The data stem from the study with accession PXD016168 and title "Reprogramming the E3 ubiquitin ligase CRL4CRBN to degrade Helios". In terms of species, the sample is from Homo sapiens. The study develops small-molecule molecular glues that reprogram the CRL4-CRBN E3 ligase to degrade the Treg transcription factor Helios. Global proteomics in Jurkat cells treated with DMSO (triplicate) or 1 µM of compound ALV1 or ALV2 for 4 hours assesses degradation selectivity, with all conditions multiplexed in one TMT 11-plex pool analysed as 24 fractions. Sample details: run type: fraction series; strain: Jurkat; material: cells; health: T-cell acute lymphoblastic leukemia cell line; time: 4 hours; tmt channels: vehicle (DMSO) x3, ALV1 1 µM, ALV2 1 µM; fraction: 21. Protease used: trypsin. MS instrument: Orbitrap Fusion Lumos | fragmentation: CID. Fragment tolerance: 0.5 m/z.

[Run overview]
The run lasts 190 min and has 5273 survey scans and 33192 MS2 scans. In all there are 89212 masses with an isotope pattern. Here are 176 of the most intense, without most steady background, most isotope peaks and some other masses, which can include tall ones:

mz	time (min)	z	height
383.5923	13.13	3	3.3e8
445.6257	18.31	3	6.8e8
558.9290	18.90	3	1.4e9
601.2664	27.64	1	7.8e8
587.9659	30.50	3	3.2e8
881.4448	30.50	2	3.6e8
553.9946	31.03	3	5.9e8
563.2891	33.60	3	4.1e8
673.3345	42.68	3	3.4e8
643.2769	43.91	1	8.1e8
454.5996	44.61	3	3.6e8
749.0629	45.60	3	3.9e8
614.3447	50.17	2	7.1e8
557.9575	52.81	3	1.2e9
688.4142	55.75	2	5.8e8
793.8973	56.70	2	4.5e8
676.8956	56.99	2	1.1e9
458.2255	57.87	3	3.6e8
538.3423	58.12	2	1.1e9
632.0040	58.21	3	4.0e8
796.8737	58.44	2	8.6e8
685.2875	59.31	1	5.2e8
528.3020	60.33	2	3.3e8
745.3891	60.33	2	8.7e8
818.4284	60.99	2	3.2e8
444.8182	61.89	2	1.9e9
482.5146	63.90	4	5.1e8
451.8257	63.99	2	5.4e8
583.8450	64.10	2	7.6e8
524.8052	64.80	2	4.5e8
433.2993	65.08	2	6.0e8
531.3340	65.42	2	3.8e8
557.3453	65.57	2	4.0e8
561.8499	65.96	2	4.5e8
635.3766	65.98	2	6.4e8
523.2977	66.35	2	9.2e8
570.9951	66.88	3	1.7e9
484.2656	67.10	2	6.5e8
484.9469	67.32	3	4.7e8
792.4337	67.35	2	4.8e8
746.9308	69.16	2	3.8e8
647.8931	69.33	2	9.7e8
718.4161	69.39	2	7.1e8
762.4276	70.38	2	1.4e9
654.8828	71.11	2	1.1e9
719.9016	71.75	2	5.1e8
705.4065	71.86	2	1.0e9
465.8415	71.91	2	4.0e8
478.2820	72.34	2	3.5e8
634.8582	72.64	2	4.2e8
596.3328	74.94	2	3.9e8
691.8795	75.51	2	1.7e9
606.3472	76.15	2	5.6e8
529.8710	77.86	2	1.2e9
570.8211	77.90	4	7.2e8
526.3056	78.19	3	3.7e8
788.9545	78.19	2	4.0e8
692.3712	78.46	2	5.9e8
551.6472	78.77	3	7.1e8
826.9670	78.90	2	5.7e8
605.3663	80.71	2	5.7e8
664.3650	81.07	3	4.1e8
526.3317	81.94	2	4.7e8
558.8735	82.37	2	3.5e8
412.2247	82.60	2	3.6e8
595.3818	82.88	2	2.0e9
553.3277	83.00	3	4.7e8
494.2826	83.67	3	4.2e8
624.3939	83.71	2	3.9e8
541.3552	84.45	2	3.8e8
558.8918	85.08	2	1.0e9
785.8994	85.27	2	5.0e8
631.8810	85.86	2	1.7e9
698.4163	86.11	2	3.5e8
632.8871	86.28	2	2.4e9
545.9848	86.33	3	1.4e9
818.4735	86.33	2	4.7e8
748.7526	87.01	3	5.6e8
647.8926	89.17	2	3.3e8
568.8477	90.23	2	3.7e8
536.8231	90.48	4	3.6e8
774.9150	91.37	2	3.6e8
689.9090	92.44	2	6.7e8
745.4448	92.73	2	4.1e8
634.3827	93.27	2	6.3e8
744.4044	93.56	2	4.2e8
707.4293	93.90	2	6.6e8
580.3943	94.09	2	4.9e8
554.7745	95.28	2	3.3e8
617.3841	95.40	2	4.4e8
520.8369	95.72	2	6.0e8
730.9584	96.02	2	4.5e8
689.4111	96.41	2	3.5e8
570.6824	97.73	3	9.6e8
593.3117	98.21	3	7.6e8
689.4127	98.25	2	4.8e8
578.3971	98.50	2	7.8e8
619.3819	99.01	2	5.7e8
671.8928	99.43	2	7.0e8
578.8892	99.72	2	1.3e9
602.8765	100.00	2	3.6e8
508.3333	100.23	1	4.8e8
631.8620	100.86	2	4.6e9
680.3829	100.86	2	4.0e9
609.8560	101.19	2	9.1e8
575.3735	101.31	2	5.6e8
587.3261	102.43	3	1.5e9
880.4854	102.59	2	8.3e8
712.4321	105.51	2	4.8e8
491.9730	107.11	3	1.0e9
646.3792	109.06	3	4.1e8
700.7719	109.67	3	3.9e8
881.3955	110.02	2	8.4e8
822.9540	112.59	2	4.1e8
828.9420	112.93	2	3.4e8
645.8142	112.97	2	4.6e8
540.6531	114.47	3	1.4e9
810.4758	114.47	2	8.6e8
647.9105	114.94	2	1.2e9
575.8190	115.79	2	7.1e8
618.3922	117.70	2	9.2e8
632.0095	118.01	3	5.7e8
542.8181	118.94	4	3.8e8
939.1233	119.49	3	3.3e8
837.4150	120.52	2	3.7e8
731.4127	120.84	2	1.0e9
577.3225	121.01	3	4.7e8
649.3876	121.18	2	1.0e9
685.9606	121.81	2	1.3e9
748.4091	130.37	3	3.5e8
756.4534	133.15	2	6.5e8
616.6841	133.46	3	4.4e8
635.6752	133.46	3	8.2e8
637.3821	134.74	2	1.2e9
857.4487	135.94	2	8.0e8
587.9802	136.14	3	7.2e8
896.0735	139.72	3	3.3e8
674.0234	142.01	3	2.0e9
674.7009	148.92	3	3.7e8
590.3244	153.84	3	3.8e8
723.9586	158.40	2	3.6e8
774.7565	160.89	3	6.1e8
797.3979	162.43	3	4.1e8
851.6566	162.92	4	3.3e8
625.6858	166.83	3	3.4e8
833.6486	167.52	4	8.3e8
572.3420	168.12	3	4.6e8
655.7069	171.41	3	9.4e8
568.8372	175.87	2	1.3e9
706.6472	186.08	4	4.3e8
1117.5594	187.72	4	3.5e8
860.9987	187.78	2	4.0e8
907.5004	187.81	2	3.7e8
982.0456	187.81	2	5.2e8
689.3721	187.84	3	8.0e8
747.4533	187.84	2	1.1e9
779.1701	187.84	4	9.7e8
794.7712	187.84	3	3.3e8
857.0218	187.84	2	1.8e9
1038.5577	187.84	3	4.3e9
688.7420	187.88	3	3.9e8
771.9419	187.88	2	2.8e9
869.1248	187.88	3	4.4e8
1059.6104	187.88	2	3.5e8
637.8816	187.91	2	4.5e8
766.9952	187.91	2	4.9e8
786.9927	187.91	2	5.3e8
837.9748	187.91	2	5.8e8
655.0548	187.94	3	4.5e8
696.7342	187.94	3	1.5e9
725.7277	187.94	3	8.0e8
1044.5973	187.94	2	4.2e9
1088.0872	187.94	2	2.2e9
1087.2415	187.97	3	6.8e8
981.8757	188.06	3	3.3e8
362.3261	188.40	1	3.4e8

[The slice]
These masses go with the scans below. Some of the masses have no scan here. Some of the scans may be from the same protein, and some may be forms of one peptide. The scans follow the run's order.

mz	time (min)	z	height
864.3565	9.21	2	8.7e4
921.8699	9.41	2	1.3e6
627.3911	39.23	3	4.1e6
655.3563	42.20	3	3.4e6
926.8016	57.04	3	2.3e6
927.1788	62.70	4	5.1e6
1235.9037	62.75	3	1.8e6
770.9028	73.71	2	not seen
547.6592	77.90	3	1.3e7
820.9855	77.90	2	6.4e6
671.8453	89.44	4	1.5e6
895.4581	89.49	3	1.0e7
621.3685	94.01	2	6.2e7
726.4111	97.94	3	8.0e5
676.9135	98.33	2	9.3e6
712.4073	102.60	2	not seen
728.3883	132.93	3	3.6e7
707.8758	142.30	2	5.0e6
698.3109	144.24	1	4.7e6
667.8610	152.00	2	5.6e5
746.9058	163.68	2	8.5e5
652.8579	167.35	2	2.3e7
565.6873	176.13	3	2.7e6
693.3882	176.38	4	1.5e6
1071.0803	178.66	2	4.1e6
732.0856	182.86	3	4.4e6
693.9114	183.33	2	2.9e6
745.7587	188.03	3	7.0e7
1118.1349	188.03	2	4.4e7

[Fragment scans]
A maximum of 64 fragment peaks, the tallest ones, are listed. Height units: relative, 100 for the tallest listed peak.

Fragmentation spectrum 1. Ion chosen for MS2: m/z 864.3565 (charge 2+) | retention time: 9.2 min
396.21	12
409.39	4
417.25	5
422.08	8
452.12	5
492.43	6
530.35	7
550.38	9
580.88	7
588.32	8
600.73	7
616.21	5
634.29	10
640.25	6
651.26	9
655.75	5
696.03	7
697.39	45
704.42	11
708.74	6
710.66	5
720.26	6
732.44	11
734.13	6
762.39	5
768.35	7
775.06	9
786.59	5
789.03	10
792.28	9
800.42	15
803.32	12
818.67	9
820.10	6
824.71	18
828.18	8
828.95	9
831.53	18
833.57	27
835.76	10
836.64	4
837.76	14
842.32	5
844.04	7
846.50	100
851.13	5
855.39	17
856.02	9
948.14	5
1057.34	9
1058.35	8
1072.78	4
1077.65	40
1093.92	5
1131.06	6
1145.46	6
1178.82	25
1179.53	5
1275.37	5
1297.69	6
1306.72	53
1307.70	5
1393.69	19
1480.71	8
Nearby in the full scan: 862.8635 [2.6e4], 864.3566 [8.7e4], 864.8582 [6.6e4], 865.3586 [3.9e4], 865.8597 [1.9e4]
Hits:
1. [TMT6plex]-DSSGQEDETQSSND 99%
From: Mesoderm induction early response protein 1 (MIER1, Q8N108)
What each peak is:
- b10, 1306.72
- b8, 1077.65
- b6, 833.57
- b11, 1393.69
- precursor-H2O++, 855.39
- b5, 704.42
- y6-NH3, 634.29
- y6, 651.26
- y5, 550.38
- b12, 1480.71
- b10 isotope, 1307.70
- y7-H2O, 762.39

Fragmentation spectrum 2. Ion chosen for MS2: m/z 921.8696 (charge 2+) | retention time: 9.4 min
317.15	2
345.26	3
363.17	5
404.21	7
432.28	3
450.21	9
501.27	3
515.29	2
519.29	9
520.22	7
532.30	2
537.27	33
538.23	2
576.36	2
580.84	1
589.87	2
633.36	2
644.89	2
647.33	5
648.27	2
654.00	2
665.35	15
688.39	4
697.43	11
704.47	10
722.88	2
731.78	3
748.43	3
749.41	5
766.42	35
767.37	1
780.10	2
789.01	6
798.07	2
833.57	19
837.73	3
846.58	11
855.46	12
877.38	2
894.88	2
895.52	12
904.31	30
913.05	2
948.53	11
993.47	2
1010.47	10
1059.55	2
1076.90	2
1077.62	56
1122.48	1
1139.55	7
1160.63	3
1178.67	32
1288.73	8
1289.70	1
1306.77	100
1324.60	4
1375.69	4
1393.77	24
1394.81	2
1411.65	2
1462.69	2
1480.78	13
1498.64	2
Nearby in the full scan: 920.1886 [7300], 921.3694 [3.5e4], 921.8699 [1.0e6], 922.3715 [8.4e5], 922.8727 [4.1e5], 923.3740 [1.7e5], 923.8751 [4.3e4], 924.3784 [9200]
Against scan 1, this peptide measures about 115.03 Da heavier. Recurring here: scan 1's b5, b6, b8, b10, b11 and b12. Moved by the same mass: that scan's y5 to 665.35 (y6 here), y6 to 766.42 (y7 here).
Hits:
1. [TMT6plex]-DSSGQEDETQSSNDD 99%
From: Mesoderm induction early response protein 1 (MIER1, Q8N108)
What each peak is:
- b10, 1306.77
- b8, 1077.62
- y7, 766.42
- y5, 537.27
- b9, 1178.67
- b11, 1393.77
- b6, 833.57
- y6, 665.35
- b12, 1480.78
- y8, 895.52
- b7, 948.53
- b5, 704.47
- y9, 1010.47
- y4, 450.21
- b3 or y5-H2O, 519.29
- b10-H2O, 1288.73
- y10, 1139.55
- y7-NH3, 749.41
- y3, 363.17
- y6-H2O, 647.33
- y12, 1324.60
- b11-H2O, 1375.69
- y7-H2O, 748.43
- b3-H2O, 501.27
- b9-H2O, 1160.63
- b8-H2O, 1059.55
- y13, 1411.65
- y14, 1498.64
- b4, 576.36
- y5 isotope, 538.23
- b11 isotope, 1394.81
- y7 isotope, 767.37

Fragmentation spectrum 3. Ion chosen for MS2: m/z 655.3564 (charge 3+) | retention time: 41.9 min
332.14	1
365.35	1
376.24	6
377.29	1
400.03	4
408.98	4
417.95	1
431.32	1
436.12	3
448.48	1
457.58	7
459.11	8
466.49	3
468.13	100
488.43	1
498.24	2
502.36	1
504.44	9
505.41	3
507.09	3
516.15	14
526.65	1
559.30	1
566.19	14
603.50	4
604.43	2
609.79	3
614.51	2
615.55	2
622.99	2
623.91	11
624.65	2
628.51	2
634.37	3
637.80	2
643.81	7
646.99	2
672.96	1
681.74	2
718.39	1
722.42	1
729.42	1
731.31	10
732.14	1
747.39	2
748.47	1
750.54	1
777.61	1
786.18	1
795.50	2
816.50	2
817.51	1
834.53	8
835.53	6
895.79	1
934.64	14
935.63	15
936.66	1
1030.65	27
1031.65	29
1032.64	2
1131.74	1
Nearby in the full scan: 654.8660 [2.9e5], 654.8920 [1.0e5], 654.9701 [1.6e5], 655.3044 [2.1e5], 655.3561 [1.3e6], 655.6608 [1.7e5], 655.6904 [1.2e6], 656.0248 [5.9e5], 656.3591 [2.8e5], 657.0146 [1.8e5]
Hits:
1. [TMT6plex]-SAQGSSSPVPSM[Oxidation]VQK[TMT6plex] 99%
From: Nuclear pore complex protein Nup214 (NUP214, P35658)
What each peak is:
- y6++, 468.13
- b9, 1030.65
- b9++, 516.15
- y6, 934.64
- y8++, 566.19
- b13++, 731.31
- y2, 504.44
- b7, 834.53
- b7 isotope, 835.53
- y3, 603.50
- b7-H2O++, 408.98
- b8++, 466.49
- y2 isotope, 505.41
- b9-H2O++, 507.09
- y3 isotope, 604.43

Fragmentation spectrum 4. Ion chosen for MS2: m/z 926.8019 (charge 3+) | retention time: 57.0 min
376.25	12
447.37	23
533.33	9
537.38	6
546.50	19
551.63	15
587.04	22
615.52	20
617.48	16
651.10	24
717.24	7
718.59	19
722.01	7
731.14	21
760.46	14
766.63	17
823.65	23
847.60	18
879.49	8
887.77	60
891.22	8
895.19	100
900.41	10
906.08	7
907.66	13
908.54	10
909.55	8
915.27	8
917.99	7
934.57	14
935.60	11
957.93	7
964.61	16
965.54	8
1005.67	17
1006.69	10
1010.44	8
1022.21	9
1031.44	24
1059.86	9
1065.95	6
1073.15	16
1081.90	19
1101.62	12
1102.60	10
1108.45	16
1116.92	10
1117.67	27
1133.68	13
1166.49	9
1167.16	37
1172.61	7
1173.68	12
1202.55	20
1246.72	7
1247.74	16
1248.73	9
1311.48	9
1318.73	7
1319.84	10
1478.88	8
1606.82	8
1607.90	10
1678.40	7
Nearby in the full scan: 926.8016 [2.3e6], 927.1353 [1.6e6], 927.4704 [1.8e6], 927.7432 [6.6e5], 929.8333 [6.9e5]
Hits:
1. [TMT6plex]-SSEVQFGHAGAC[Carbamidomethyl]ANQASETAVAK[TMT6plex] 99%
From: ATP-citrate synthase (ACLY, P53396)
What each peak is:
- b15++, 887.77
- b11++ or y11-H2O++, 651.10
- b18++, 1031.44
- y2, 447.37
- b14++, 823.65
- b9++, 587.04
- b12++ or y12-H2O++, 731.14
- b22++, 1202.55
- b10++, 615.52
- b19++, 1081.90
- y3, 546.50
- y5, 718.59
- y6, 847.60
- b13++ or y13-H2O++, 766.63
- y8, 1005.67
- b7, 964.61
- y10, 1247.74
- y4, 617.48
- b8++, 551.63
- y7, 934.57
- b5, 760.46
- y9, 1133.68
- b6, 907.66
- b8, 1101.62
- y1 or a2, 376.25
- y7 isotope, 935.60
- y8 isotope, 1006.69
- b8 isotope, 1102.60
- y10 isotope, 1248.73
- b18-H2O++, 1022.21
- b21++, 1166.49
- b3, 533.33
- b7 isotope, 965.54
- y12, 1478.88
- y14, 1606.82
- y18++, 1010.44
- b12-H2O++, 722.01
- b9, 1172.61
- y11, 1318.73

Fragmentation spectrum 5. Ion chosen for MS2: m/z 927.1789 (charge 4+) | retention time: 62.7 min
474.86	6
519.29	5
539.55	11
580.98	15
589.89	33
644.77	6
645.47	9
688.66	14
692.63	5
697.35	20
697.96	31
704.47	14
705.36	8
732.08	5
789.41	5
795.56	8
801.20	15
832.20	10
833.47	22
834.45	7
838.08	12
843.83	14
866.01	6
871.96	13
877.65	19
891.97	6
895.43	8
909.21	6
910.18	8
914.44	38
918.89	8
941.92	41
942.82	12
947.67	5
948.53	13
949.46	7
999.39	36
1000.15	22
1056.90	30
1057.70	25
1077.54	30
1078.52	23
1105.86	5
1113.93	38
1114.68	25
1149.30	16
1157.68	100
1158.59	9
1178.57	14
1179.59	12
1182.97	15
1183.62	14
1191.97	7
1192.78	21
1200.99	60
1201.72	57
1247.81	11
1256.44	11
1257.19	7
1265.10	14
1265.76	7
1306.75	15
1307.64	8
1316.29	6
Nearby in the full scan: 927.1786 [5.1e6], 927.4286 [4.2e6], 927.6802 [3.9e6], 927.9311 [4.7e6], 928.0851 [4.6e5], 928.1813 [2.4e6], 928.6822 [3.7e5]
Against scan 2, this peptide measures about 1862.96 Da heavier. The peaks in common include that scan's b5, b6, b7, b8 and b9.
Hits:
1. [TMT6plex]-DSSGQEDETQSSNDDPSQSVASQDAQEIIRPR 90%
From: Mesoderm induction early response protein 1 (MIER1, Q8N108)
What each peak is:
- y22++, 1200.99
- y17++, 941.92
- y20++, 1113.93
- y18++, 999.39
- b9++ or y16-H2O+++, 589.89
- b8, 1077.54
- y19++, 1056.90
- b8 isotope, 1078.52
- b6, 833.47
- b9, 1178.57
- b5, 704.47
- y23+++, 843.83
- b7, 948.53
- b9 isotope, 1179.59
- b5 isotope, 705.36
- b6 isotope, 834.45
- b7 isotope, 949.46
- y12++, 692.63
- b3, 519.29

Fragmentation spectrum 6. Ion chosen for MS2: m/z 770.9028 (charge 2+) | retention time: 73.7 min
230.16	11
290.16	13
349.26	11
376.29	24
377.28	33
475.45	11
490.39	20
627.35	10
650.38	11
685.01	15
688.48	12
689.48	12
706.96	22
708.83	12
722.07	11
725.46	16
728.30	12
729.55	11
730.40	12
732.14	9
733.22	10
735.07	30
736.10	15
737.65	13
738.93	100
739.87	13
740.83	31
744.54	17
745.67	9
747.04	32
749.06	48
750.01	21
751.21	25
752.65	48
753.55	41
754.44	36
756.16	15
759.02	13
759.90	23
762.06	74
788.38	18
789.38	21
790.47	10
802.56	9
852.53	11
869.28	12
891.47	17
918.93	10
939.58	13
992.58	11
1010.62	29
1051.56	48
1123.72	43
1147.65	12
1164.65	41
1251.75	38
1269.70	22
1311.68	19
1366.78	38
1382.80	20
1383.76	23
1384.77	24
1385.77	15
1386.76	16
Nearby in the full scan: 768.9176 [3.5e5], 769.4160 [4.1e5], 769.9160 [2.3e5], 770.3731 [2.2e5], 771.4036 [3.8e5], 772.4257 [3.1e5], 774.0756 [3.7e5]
Hits:
1. [TMT6plex]-FIC[Carbamidomethyl]TTSAIQN[Deamidated]R 98%
From: ATP-citrate synthase (ACLY, P53396)
What each peak is:
- precursor-H2O++, 762.06
- y9, 1051.56
- b8, 1123.72
- y10, 1164.65
- b10, 1366.78
- b9, 1251.75
- b1, 377.28
- b7, 1010.62
- b2, 490.39
- y8, 891.47
- y2, 290.16
- b6, 939.58
- y10-NH3, 1147.65
- b3, 650.38
- b5, 852.53
- a1, 349.26
- b7-H2O, 992.58
- y7, 790.47

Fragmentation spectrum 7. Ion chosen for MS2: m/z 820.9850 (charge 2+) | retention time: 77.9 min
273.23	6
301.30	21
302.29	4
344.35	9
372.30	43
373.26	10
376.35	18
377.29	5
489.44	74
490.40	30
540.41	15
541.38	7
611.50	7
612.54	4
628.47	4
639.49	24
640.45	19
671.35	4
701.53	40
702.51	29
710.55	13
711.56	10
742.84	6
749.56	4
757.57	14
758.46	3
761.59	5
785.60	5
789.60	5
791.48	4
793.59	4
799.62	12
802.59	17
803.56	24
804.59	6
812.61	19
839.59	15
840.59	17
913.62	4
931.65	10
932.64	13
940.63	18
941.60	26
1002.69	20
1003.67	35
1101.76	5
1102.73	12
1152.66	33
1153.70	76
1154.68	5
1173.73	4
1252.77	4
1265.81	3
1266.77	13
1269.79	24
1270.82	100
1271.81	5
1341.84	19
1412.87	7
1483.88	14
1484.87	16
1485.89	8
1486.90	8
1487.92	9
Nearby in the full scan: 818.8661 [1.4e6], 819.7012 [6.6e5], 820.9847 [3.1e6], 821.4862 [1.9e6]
Hits:
1. [TMT6plex]-AAPAVAETPDIK[TMT6plex] 99%
From: Small ribosomal subunit protein uS7 (RPS5, P46782)
What each peak is:
- y2, 489.44
- b2, 372.30
- y4, 701.53
- b10, 1152.66
- y2 isotope, 490.40
- y10, 1269.79
- b5, 639.49
- b1, 301.30
- y7, 1002.69
- y1, 376.35
- b8, 940.63
- y5, 802.59
- b4, 540.41
- b7, 839.59
- b6, 710.55
- b2 isotope, 373.26
- y6, 931.65
- a2, 344.35
- a5, 611.50
- b4 isotope, 541.38
- a1, 273.23
- y8, 1101.76
- y5-NH3, 785.60
- y1 isotope, 377.29
- y6-H2O, 913.62
- y10-NH3, 1252.77
- b11, 1265.81

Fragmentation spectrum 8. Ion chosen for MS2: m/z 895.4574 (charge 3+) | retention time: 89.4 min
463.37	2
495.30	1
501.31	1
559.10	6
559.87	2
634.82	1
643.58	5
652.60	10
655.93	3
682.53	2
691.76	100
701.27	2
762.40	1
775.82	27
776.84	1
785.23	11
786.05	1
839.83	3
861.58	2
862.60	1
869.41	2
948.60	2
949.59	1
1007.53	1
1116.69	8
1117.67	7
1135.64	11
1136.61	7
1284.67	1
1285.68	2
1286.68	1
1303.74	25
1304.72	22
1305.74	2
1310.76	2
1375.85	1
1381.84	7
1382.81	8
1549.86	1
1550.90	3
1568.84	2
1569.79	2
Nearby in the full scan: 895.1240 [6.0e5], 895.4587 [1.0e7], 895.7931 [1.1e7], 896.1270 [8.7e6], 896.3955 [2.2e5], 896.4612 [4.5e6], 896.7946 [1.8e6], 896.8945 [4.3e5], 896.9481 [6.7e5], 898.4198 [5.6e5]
Hits:
1. [TMT6plex]-EAASSSSGTQPAPPAPASPWDSK[TMT6plex] 90%
From: Splicing factor, arginine/serine-rich 19 (SCAF1, Q9H7N4)
What each peak is:
- y11++, 691.76
- y13++, 775.82
- b12, 1303.74
- b12 isotope, 1304.72
- b10, 1135.64
- b15++, 785.23
- b12++, 652.60
- b13-H2O, 1382.81
- y8, 1116.69
- y11, 1381.84
- b10 isotope, 1136.61
- y8++, 559.10
- b12-H2O++, 643.58
- y14++, 839.83
- b15-H2O, 1550.90
- y5, 861.58
- b13++, 701.27
- b12-H2O, 1285.68
- y6, 948.60
- b15 isotope, 1569.79
- b15, 1568.84
- b9, 1007.53
- y13, 1549.86
- y6 isotope, 949.59
- y5 isotope, 862.60

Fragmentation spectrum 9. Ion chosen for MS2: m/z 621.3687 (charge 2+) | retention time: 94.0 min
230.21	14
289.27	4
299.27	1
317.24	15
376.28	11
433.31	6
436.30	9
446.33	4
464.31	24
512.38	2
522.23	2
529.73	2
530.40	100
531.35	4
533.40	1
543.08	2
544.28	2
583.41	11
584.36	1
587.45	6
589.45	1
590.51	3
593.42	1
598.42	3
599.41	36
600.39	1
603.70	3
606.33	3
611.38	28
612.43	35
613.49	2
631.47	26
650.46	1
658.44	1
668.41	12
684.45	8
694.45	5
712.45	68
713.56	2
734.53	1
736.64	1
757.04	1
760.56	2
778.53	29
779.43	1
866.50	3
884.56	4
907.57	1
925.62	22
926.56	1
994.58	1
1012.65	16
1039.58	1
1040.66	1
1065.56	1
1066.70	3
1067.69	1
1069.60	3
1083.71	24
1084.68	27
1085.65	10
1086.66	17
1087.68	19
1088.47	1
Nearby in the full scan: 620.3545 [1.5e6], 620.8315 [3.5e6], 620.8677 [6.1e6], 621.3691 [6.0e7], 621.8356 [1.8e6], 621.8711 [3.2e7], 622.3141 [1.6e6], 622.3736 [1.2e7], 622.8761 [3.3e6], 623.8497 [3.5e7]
Hits:
1. [TMT6plex]-SFFTPGK[TMT6plex] 99%
From: Sister chromatid cohesion protein PDS5 homolog B (PDS5B, Q9NTI5)
What each peak is:
- y3, 530.40
- b4, 712.45
- precursor-H2O++, 612.43
- y5, 778.53
- b3, 611.38
- y4, 631.47
- b2, 464.31
- y6, 925.62
- b1, 317.24
- y1, 376.28
- a3, 583.41
- a2, 436.30
- a4, 684.45
- y2, 433.31
- b4-H2O, 694.45
- a1, 289.27
- y3 isotope, 531.35
- b2-H2O, 446.33
- b6, 866.50
- b4 isotope, 713.56
- y5 isotope, 779.43
- y6 isotope, 926.56

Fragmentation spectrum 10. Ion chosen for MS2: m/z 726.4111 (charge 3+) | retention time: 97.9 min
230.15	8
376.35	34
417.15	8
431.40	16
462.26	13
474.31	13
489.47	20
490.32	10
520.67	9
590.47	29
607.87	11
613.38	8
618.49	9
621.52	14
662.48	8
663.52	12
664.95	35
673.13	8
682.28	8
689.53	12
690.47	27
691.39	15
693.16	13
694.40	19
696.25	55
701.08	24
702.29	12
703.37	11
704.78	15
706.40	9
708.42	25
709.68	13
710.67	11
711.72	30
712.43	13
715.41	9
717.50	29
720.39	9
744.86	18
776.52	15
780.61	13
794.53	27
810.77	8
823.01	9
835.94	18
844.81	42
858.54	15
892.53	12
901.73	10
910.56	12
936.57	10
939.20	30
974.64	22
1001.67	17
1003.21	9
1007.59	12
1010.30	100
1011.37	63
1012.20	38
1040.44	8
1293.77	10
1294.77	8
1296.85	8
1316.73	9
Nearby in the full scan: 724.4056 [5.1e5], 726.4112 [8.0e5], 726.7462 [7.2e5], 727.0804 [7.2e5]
Hits: unknown

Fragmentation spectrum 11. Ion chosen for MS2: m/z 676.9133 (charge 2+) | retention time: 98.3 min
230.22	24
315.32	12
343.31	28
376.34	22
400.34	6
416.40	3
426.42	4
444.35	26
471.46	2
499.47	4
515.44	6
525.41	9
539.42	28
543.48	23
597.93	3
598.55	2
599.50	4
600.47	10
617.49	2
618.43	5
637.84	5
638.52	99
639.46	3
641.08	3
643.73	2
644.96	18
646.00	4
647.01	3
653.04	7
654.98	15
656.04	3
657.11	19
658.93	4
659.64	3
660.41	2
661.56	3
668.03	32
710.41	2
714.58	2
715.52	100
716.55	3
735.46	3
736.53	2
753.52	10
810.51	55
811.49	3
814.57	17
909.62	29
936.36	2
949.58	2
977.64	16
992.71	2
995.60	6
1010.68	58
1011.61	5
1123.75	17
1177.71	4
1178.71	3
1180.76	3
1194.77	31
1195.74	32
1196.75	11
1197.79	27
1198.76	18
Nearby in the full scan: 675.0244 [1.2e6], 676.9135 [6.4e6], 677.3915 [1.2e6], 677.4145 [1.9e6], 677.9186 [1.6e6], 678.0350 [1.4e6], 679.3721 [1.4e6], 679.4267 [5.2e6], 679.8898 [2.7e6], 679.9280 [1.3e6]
Hits:
1. [TMT6plex]-LTVGDVYK[TMT6plex] 99%
From: Poly(ADP-ribose) glycohydrolase (PARG, Q86W56)
What each peak is:
- b5, 715.52
- y3, 638.52
- y7, 1010.68
- y5, 810.51
- precursor-H2O++, 668.03
- y6, 909.62
- b1, 343.31
- y2, 539.42
- b2, 444.35
- b3, 543.48
- y1, 376.34
- b6, 814.57
- b7, 977.64
- a1, 315.32
- y4, 753.52
- b4, 600.47
- b3-H2O, 525.41
- a3, 515.44
- y7 isotope, 1011.61
- b2-H2O, 426.42
- b5 isotope, 716.55
- a2, 416.40
- y5 isotope, 811.49
- y4-H2O, 735.46
- y3 isotope, 639.46
- y7-H2O, 992.71

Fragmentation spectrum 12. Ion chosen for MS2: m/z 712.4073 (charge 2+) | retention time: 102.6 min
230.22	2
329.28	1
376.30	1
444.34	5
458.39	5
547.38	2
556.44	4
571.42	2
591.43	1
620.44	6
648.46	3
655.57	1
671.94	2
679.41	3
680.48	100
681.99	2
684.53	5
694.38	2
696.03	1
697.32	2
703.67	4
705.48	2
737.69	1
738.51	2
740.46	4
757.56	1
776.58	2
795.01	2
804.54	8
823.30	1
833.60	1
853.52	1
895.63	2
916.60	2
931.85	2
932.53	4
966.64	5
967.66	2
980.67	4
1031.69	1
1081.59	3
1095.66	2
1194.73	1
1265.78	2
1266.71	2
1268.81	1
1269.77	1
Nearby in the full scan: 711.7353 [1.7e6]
Hits: no peptide assigned

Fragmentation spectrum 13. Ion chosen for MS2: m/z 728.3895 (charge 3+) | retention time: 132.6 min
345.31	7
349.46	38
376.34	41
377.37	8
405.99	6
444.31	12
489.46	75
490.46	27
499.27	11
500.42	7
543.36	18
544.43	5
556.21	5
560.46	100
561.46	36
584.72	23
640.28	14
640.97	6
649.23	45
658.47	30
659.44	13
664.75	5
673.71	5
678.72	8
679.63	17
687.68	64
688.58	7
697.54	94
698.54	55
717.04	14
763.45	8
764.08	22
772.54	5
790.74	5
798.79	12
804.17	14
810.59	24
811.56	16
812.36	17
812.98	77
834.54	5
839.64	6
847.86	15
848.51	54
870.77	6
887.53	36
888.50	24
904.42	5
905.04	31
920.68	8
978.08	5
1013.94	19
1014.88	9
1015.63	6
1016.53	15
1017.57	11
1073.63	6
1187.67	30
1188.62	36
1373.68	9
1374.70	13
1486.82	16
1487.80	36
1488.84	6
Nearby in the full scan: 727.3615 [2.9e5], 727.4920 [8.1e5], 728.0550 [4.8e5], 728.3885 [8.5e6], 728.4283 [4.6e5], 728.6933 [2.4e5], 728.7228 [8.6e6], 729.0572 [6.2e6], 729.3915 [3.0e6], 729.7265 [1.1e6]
Hits:
1. [TMT6plex]-DVVDNDEGNWLHAIK[TMT6plex] 99%
From: Tetratricopeptide repeat protein 33 (TTC33, Q6PID6)
What each peak is:
- y3, 560.46
- y4, 697.54
- y2, 489.46
- b10++, 687.68
- y4 isotope, 698.54
- y9++, 649.23
- y1, 376.34
- y4++, 349.46
- b6, 887.53
- y3 isotope, 561.46
- b9, 1187.67
- b4, 658.47
- y2 isotope, 490.46
- b6 isotope, 888.50
- y5, 810.59
- y8++, 584.72
- b3, 543.36
- b11, 1486.82
- b7, 1016.53
- b13++, 847.86
- b4 isotope, 659.44
- b2, 444.31
- b7 isotope, 1017.57
- b10, 1373.68
- y1 isotope, 377.37
- y11++, 763.45
- b1, 345.31
- y13++, 870.77
- y5++, 405.99
- b8, 1073.63
- b14++, 904.42
- y7++, 556.21
- b3 isotope, 544.43
- b5, 772.54

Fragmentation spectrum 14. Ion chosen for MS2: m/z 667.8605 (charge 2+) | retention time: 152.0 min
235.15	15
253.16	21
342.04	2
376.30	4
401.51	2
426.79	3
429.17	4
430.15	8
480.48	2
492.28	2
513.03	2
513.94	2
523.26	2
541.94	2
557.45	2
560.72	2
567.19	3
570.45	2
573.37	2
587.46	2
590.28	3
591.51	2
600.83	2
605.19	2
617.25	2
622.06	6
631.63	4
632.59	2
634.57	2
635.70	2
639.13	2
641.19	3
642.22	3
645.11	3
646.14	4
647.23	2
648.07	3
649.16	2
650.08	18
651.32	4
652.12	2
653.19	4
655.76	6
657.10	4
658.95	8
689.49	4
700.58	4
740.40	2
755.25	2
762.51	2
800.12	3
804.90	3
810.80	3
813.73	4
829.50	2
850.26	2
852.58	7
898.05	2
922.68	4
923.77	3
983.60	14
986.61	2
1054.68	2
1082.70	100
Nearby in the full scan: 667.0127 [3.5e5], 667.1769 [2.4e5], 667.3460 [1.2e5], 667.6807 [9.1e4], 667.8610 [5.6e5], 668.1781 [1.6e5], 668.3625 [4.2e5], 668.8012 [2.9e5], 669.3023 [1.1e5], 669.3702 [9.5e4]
Hits:
1. [TMT6plex]-IFAQYMVPH 95%
From: Sister chromatid cohesion protein PDS5 homolog B (PDS5B, Q9NTI5)
What each peak is:
- b7, 1082.70
- y2, 253.16
- y2-H2O, 235.15
- b6, 983.60
- precursor-H2O++, 658.95
- b5, 852.58
- b4, 689.49
- a7, 1054.68

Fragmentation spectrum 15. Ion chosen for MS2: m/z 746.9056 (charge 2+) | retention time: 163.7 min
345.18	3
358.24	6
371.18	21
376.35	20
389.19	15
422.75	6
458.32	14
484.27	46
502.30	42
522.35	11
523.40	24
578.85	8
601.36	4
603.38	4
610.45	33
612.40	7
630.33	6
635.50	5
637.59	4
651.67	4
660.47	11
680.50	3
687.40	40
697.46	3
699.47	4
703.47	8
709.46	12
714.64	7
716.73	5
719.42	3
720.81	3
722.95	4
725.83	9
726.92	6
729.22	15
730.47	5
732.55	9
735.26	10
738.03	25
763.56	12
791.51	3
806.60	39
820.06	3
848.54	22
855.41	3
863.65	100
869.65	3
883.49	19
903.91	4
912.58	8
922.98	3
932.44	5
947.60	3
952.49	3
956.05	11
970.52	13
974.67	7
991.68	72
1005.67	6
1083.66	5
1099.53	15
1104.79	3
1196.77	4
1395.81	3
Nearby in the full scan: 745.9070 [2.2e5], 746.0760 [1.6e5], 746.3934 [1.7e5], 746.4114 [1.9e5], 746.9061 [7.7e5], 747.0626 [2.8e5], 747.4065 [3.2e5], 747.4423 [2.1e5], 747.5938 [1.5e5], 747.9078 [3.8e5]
Hits:
1. [Acetyl]-MNTLQGPVSFK[TMT6plex] 99%
From: RB-associated KRAB zinc finger protein (RBAK, Q9NYW8) (or a close relative)
What each peak is:
- y6, 863.65
- y7, 991.68
- b4-H2O, 484.27
- b4, 502.30
- b6, 687.40
- y5, 806.60
- y3, 610.45
- precursor-H2O++, 738.03
- y2, 523.40
- b3-H2O, 371.18
- y1, 376.35
- b8, 883.49
- b10-H2O, 1099.53
- b3, 389.19
- b9, 970.52
- y4, 709.46
- y10++, 660.47
- y7-NH3, 974.67
- b5-H2O, 612.40
- b5, 630.33
- y1-H2O, 358.24
- y9++, 603.38
- b9-H2O, 952.49
- y8, 1104.79

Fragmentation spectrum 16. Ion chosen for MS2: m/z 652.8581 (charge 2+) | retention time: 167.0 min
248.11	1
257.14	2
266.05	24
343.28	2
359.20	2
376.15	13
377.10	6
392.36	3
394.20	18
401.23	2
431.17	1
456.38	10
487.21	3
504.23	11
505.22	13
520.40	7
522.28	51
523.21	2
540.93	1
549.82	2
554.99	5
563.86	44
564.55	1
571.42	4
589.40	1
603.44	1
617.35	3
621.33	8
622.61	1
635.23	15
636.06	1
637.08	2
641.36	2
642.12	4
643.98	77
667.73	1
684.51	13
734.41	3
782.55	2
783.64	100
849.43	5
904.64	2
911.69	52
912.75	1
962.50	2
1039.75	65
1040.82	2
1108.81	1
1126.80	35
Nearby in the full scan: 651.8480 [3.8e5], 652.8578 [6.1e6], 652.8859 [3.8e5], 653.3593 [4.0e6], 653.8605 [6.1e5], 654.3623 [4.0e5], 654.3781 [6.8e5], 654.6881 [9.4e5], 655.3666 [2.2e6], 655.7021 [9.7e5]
Hits:
1. [TMT6plex]-LLDLVQQSC[Carbamidomethyl] 99%
From: NHP2-like protein 1 (SNU13, P55769)
What each peak is:
- b5, 783.64
- precursor-H2O++, 643.98
- b7, 1039.75
- b6, 911.69
- y4, 522.28
- b8, 1126.80
- y2, 266.05
- y3, 394.20
- y4-NH3, 505.22
- y3-H2O, 376.15
- b4, 684.51
- y4-H2O, 504.23
- b2, 456.38
- y5, 621.33
- y7, 849.43
- b3, 571.42
- y6, 734.41
- y8, 962.50
- b1, 343.28
- y4 isotope, 523.21
- b7 isotope, 1040.82
- b6 isotope, 912.75

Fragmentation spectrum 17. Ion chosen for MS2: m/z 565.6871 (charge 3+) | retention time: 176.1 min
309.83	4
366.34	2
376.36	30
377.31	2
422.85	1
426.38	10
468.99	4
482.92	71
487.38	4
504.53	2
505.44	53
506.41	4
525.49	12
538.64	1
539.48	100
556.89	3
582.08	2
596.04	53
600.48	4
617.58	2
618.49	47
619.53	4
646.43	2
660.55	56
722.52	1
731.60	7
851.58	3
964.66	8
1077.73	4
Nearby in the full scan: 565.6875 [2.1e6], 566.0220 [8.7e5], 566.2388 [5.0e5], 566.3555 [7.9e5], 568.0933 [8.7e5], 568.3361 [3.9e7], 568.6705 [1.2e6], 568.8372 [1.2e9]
Hits:
1. [TMT6plex]-HEILELIIEK[TMT6plex] 99%
From: Putative RRN3-like protein RRN3P2 (RRN3P2, A6NIE6) (or a close relative)
What each peak is:
- b7++, 539.48
- b6++, 482.92
- b9++, 660.55
- y2, 505.44
- b8++, 596.04
- y3, 618.49
- y1, 376.36
- b5++, 426.38
- b6, 964.66
- y4, 731.60
- y3++, 309.83
- b7, 1077.73
- y3 isotope, 619.53
- y2 isotope, 506.41
- b5, 851.58
- y4++, 366.34
- y1 isotope, 377.31
- b4, 722.52

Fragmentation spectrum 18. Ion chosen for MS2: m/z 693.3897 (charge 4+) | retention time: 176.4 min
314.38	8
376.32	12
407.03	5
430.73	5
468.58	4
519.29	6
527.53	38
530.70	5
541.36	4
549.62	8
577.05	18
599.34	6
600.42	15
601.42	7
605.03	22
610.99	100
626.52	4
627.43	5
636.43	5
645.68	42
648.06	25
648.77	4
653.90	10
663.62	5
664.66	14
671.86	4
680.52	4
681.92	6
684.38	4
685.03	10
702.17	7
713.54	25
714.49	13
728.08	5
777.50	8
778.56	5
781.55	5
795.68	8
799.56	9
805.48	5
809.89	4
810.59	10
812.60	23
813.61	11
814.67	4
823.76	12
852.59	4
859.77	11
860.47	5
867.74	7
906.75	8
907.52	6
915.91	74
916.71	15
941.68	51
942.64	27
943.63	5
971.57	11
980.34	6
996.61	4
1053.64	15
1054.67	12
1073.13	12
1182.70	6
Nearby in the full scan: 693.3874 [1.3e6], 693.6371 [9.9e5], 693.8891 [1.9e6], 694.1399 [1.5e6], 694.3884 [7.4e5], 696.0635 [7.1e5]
Hits:
1. [TMT6plex]-QLELVEPSGWIHVPLTDNHK[TMT6plex] 99%
From: Anaphase-promoting complex subunit 10 (ANAPC10, Q9UM13)
What each peak is:
- y14+++, 610.99
- y14++, 915.91
- b6, 941.68
- y9++, 645.68
- y7++, 527.53
- b6 isotope, 942.64
- b4, 713.54
- b5, 812.60
- y8++, 577.05
- y7, 1053.64
- b3, 600.42
- b4 isotope, 714.49
- y12++, 823.76
- y1, 376.32
- y7 isotope, 1054.67
- b5 isotope, 813.61
- b13++, 859.77
- b10++, 685.03
- y15+++, 653.90
- y3++, 314.38
- y10++, 702.17
- b3 isotope, 601.42
- b9, 1182.70
- y3, 627.43

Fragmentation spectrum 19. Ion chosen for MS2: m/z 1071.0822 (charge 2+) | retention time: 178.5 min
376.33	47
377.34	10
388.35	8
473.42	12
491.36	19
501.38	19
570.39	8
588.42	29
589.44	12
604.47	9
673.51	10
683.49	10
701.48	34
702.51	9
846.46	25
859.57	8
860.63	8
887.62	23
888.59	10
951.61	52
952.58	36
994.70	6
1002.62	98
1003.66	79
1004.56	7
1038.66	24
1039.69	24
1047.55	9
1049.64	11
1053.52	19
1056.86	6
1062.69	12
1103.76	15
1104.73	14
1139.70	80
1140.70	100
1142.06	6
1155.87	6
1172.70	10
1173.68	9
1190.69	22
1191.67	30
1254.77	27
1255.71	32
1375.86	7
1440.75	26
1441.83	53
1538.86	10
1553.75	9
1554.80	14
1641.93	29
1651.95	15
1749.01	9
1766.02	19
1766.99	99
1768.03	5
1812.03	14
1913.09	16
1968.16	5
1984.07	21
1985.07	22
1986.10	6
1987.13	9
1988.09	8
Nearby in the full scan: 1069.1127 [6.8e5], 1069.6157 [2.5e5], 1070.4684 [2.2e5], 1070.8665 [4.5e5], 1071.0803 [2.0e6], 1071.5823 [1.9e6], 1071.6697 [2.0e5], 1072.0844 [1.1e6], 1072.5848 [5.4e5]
Hits:
1. [TMT6plex]-TGLSLWDTSPSYIDK[TMT6plex] 99%
From: Serine/threonine-protein kinase Chk1 (CHEK1, O14757)
What each peak is:
- b7, 1002.62
- y8, 1139.70
- b7 isotope, 1003.66
- y6, 951.61
- y1, 376.33
- y6 isotope, 952.58
- b5, 701.48
- b4, 588.42
- y9, 1254.77
- y10, 1440.75
- y7, 1038.66
- b6, 887.62
- b9, 1190.69
- y2, 491.36
- b3, 501.38
- b14, 1766.02
- b8, 1103.76
- a3, 473.42
- b4 isotope, 589.44
- a5, 673.51
- y1 isotope, 377.34
- b6 isotope, 888.59
- b9-H2O, 1172.70
- b5-H2O, 683.49
- b5 isotope, 702.51
- y3, 604.47
- y11, 1553.75
- b9-H2O isotope, 1173.68
- a6, 859.57
- b2, 388.35
- b4-H2O, 570.39

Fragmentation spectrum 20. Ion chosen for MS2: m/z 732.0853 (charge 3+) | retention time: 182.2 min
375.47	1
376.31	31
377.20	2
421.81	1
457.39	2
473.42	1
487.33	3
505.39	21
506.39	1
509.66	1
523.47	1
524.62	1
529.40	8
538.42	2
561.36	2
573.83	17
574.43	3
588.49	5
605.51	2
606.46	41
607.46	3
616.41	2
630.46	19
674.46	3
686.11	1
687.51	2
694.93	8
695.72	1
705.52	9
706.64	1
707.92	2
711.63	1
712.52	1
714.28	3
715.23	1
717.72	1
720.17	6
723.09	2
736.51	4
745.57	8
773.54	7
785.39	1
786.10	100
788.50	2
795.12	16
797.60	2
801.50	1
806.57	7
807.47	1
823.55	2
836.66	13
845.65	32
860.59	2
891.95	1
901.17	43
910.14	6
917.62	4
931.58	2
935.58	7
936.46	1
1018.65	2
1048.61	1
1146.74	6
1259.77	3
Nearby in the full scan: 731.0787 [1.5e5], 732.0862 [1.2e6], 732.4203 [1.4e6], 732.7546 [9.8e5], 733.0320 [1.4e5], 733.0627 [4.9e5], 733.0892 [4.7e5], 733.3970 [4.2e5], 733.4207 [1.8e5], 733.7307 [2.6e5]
Hits:
1. [TMT6plex]-TMVIVSASGAIETVTEK[TMT6plex] 99%
From: Tetratricopeptide repeat protein 33 (TTC33, Q6PID6)
What each peak is:
- b14-H2O++, 786.10
- b16-H2O++, 901.17
- y3, 606.46
- b15++, 845.65
- y1, 376.31
- y2, 505.39
- b11++, 630.46
- b10++, 573.83
- b14++, 795.12
- b15-H2O++, 836.66
- y4, 705.52
- b13++ or a5, 745.57
- b12++, 694.93
- b9-H2O++, 529.40
- b5, 773.54
- y6, 935.58
- y5, 806.57
- b16++, 910.14
- b10, 1146.74
- y3-H2O, 588.49
- y6-H2O, 917.62
- b13-H2O++, 736.51
- b4, 674.46
- b11, 1259.77
- y3 isotope, 607.46
- y2-H2O, 487.33
- b9++, 538.42
- b7, 931.58
- y1 isotope, 377.20
- b8, 1018.65
- y6 isotope, 936.46
- y4 isotope, 706.64
- y2 isotope, 506.39
- y5 isotope, 807.47

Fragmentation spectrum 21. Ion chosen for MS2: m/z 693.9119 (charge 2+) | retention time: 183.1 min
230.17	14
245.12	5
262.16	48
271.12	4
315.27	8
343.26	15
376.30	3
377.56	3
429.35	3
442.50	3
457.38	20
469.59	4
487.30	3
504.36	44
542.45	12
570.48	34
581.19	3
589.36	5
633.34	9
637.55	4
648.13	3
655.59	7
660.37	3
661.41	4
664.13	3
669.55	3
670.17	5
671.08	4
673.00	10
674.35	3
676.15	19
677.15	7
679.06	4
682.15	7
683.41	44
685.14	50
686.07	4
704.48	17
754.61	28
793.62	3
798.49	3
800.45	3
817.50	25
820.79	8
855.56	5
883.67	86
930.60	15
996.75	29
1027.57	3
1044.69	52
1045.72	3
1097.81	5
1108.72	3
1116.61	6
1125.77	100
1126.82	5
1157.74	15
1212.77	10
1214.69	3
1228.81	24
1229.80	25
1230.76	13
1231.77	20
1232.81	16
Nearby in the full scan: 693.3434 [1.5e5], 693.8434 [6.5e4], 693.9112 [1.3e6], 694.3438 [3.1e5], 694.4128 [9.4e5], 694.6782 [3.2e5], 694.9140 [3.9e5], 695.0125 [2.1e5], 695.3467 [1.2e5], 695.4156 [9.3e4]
Hits:
1. [TMT6plex]-LNLIAELESR 99%
From: Surfeit locus protein 1 (SURF1, Q15526)
What each peak is:
- b8, 1125.77
- b6, 883.67
- y9, 1044.69
- precursor-H2O++, 685.14
- y2, 262.16
- y4, 504.36
- b4, 683.41
- b3, 570.48
- b7, 996.75
- b5, 754.61
- y7, 817.50
- b2, 457.38
- y6, 704.48
- b1, 343.26
- y8, 930.60
- a3, 542.45
- b9, 1212.77
- y5, 633.34
- a1, 315.27
- a4, 655.59
- y2-NH3, 245.12
- b8 isotope, 1126.82
- a8, 1097.81
- y9 isotope, 1045.72
- y9-NH3, 1027.57
- y4-NH3, 487.30
- a2, 429.35
- y7-NH3, 800.45
- b8-NH3, 1108.72

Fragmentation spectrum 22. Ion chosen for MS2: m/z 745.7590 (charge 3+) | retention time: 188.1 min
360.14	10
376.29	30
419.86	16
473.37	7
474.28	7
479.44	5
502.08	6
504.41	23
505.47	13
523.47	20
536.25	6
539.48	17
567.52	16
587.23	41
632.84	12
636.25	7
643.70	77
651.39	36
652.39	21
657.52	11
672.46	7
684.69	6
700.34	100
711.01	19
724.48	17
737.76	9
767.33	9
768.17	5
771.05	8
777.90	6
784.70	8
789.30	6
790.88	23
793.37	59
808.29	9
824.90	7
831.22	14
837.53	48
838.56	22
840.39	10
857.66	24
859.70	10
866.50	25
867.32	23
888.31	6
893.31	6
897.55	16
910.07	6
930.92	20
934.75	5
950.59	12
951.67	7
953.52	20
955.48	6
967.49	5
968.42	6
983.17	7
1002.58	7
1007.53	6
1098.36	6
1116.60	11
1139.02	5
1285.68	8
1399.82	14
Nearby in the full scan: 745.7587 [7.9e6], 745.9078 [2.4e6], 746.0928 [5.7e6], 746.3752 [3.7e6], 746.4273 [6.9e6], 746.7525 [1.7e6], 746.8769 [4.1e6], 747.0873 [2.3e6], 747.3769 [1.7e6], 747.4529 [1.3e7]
Hits:
1. [TMT6plex]-EEMGIGGVLGLLWFQK[TMT6plex] 90%
From: ATP-citrate synthase (ACLY, P53396)
What each peak is:
- b12++, 700.34
- b11++, 643.70
- b13++, 793.37
- y4, 837.53
- b10++, 587.23
- y3, 651.39
- y1, 376.29
- b14++, 866.50
- b14-H2O++, 857.66
- y2, 504.41
- y4 isotope, 838.56
- y5, 950.59
- b11, 1285.68
- y5 isotope, 951.67
- b8, 1002.58
- b5, 789.30
- b8++, 502.08

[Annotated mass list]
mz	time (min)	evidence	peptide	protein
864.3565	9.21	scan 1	[TMT6plex]-DSSGQEDETQSSND	MIER1
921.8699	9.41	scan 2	[TMT6plex]-DSSGQEDETQSSNDD	MIER1
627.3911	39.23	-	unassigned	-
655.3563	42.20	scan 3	[TMT6plex]-SAQGSSSPVPSM[Oxidation]VQK[TMT6plex]	NUP214
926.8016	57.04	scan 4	[TMT6plex]-SSEVQFGHAGAC[Carbamidomethyl]ANQASETAVAK[TMT6plex]	ACLY
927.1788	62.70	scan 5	[TMT6plex]-DSSGQEDETQSSNDDPSQSVASQDAQEIIRPR	MIER1
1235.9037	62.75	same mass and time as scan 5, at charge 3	[TMT6plex]-DSSGQEDETQSSNDDPSQSVASQDAQEIIRPR	MIER1
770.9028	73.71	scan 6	[TMT6plex]-FIC[Carbamidomethyl]TTSAIQN[Deamidated]R	ACLY
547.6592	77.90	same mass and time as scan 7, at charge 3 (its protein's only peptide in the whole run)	[TMT6plex]-AAPAVAETPDIK[TMT6plex]	RPS5 (rests on one peptide)
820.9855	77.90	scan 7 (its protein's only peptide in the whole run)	[TMT6plex]-AAPAVAETPDIK[TMT6plex]	RPS5 (rests on one peptide)
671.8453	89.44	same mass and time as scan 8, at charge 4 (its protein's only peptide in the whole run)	[TMT6plex]-EAASSSSGTQPAPPAPASPWDSK[TMT6plex]	SCAF1 (rests on one peptide)
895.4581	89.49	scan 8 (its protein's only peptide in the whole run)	[TMT6plex]-EAASSSSGTQPAPPAPASPWDSK[TMT6plex]	SCAF1 (rests on one peptide)
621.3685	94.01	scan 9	[TMT6plex]-SFFTPGK[TMT6plex]	PDS5B
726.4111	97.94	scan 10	unassigned	-
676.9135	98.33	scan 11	[TMT6plex]-LTVGDVYK[TMT6plex]	PARG
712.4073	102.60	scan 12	unassigned	-
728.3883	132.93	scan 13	[TMT6plex]-DVVDNDEGNWLHAIK[TMT6plex]	TTC33
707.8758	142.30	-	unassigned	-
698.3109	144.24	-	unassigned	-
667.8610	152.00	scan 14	[TMT6plex]-IFAQYMVPH	PDS5B
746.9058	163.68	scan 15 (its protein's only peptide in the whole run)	[Acetyl]-MNTLQGPVSFK[TMT6plex]	RBAK (or a close relative) (rests on one peptide)
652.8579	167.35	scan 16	[TMT6plex]-LLDLVQQSC[Carbamidomethyl]	SNU13
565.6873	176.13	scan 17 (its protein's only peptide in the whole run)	[TMT6plex]-HEILELIIEK[TMT6plex]	RRN3P2 (or a close relative) (rests on one peptide)
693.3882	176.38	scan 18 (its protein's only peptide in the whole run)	[TMT6plex]-QLELVEPSGWIHVPLTDNHK[TMT6plex]	ANAPC10 (rests on one peptide)
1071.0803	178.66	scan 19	[TMT6plex]-TGLSLWDTSPSYIDK[TMT6plex]	CHEK1
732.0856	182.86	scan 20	[TMT6plex]-TMVIVSASGAIETVTEK[TMT6plex]	TTC33
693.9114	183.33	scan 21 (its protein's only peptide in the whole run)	[TMT6plex]-LNLIAELESR	SURF1 (rests on one peptide)
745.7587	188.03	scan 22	[TMT6plex]-EEMGIGGVLGLLWFQK[TMT6plex]	ACLY
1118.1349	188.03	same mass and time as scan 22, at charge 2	[TMT6plex]-EEMGIGGVLGLLWFQK[TMT6plex]	ACLY

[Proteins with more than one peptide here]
- Scans 1, 2 and 5: 3 peptides of Mesoderm induction early response protein 1 (MIER1, Q8N108). These scans cover residues 120-151 of its 512 residues.
- Scans 4, 6 and 22: 3 peptides of ATP-citrate synthase (ACLY, P53396). These scans cover residues 18-28, 753-775 and 865-880 of its 1101 residues.
- Scans 9 and 14: 2 peptides of Sister chromatid cohesion protein PDS5 homolog B (PDS5B, Q9NTI5). These scans cover residues 458-466 and 1118-1124 of its 1447 residues.
- Scans 13 and 20: 2 peptides of Tetratricopeptide repeat protein 33 (TTC33, Q6PID6). These scans cover residues 31-45 and 230-246 of its 262 residues.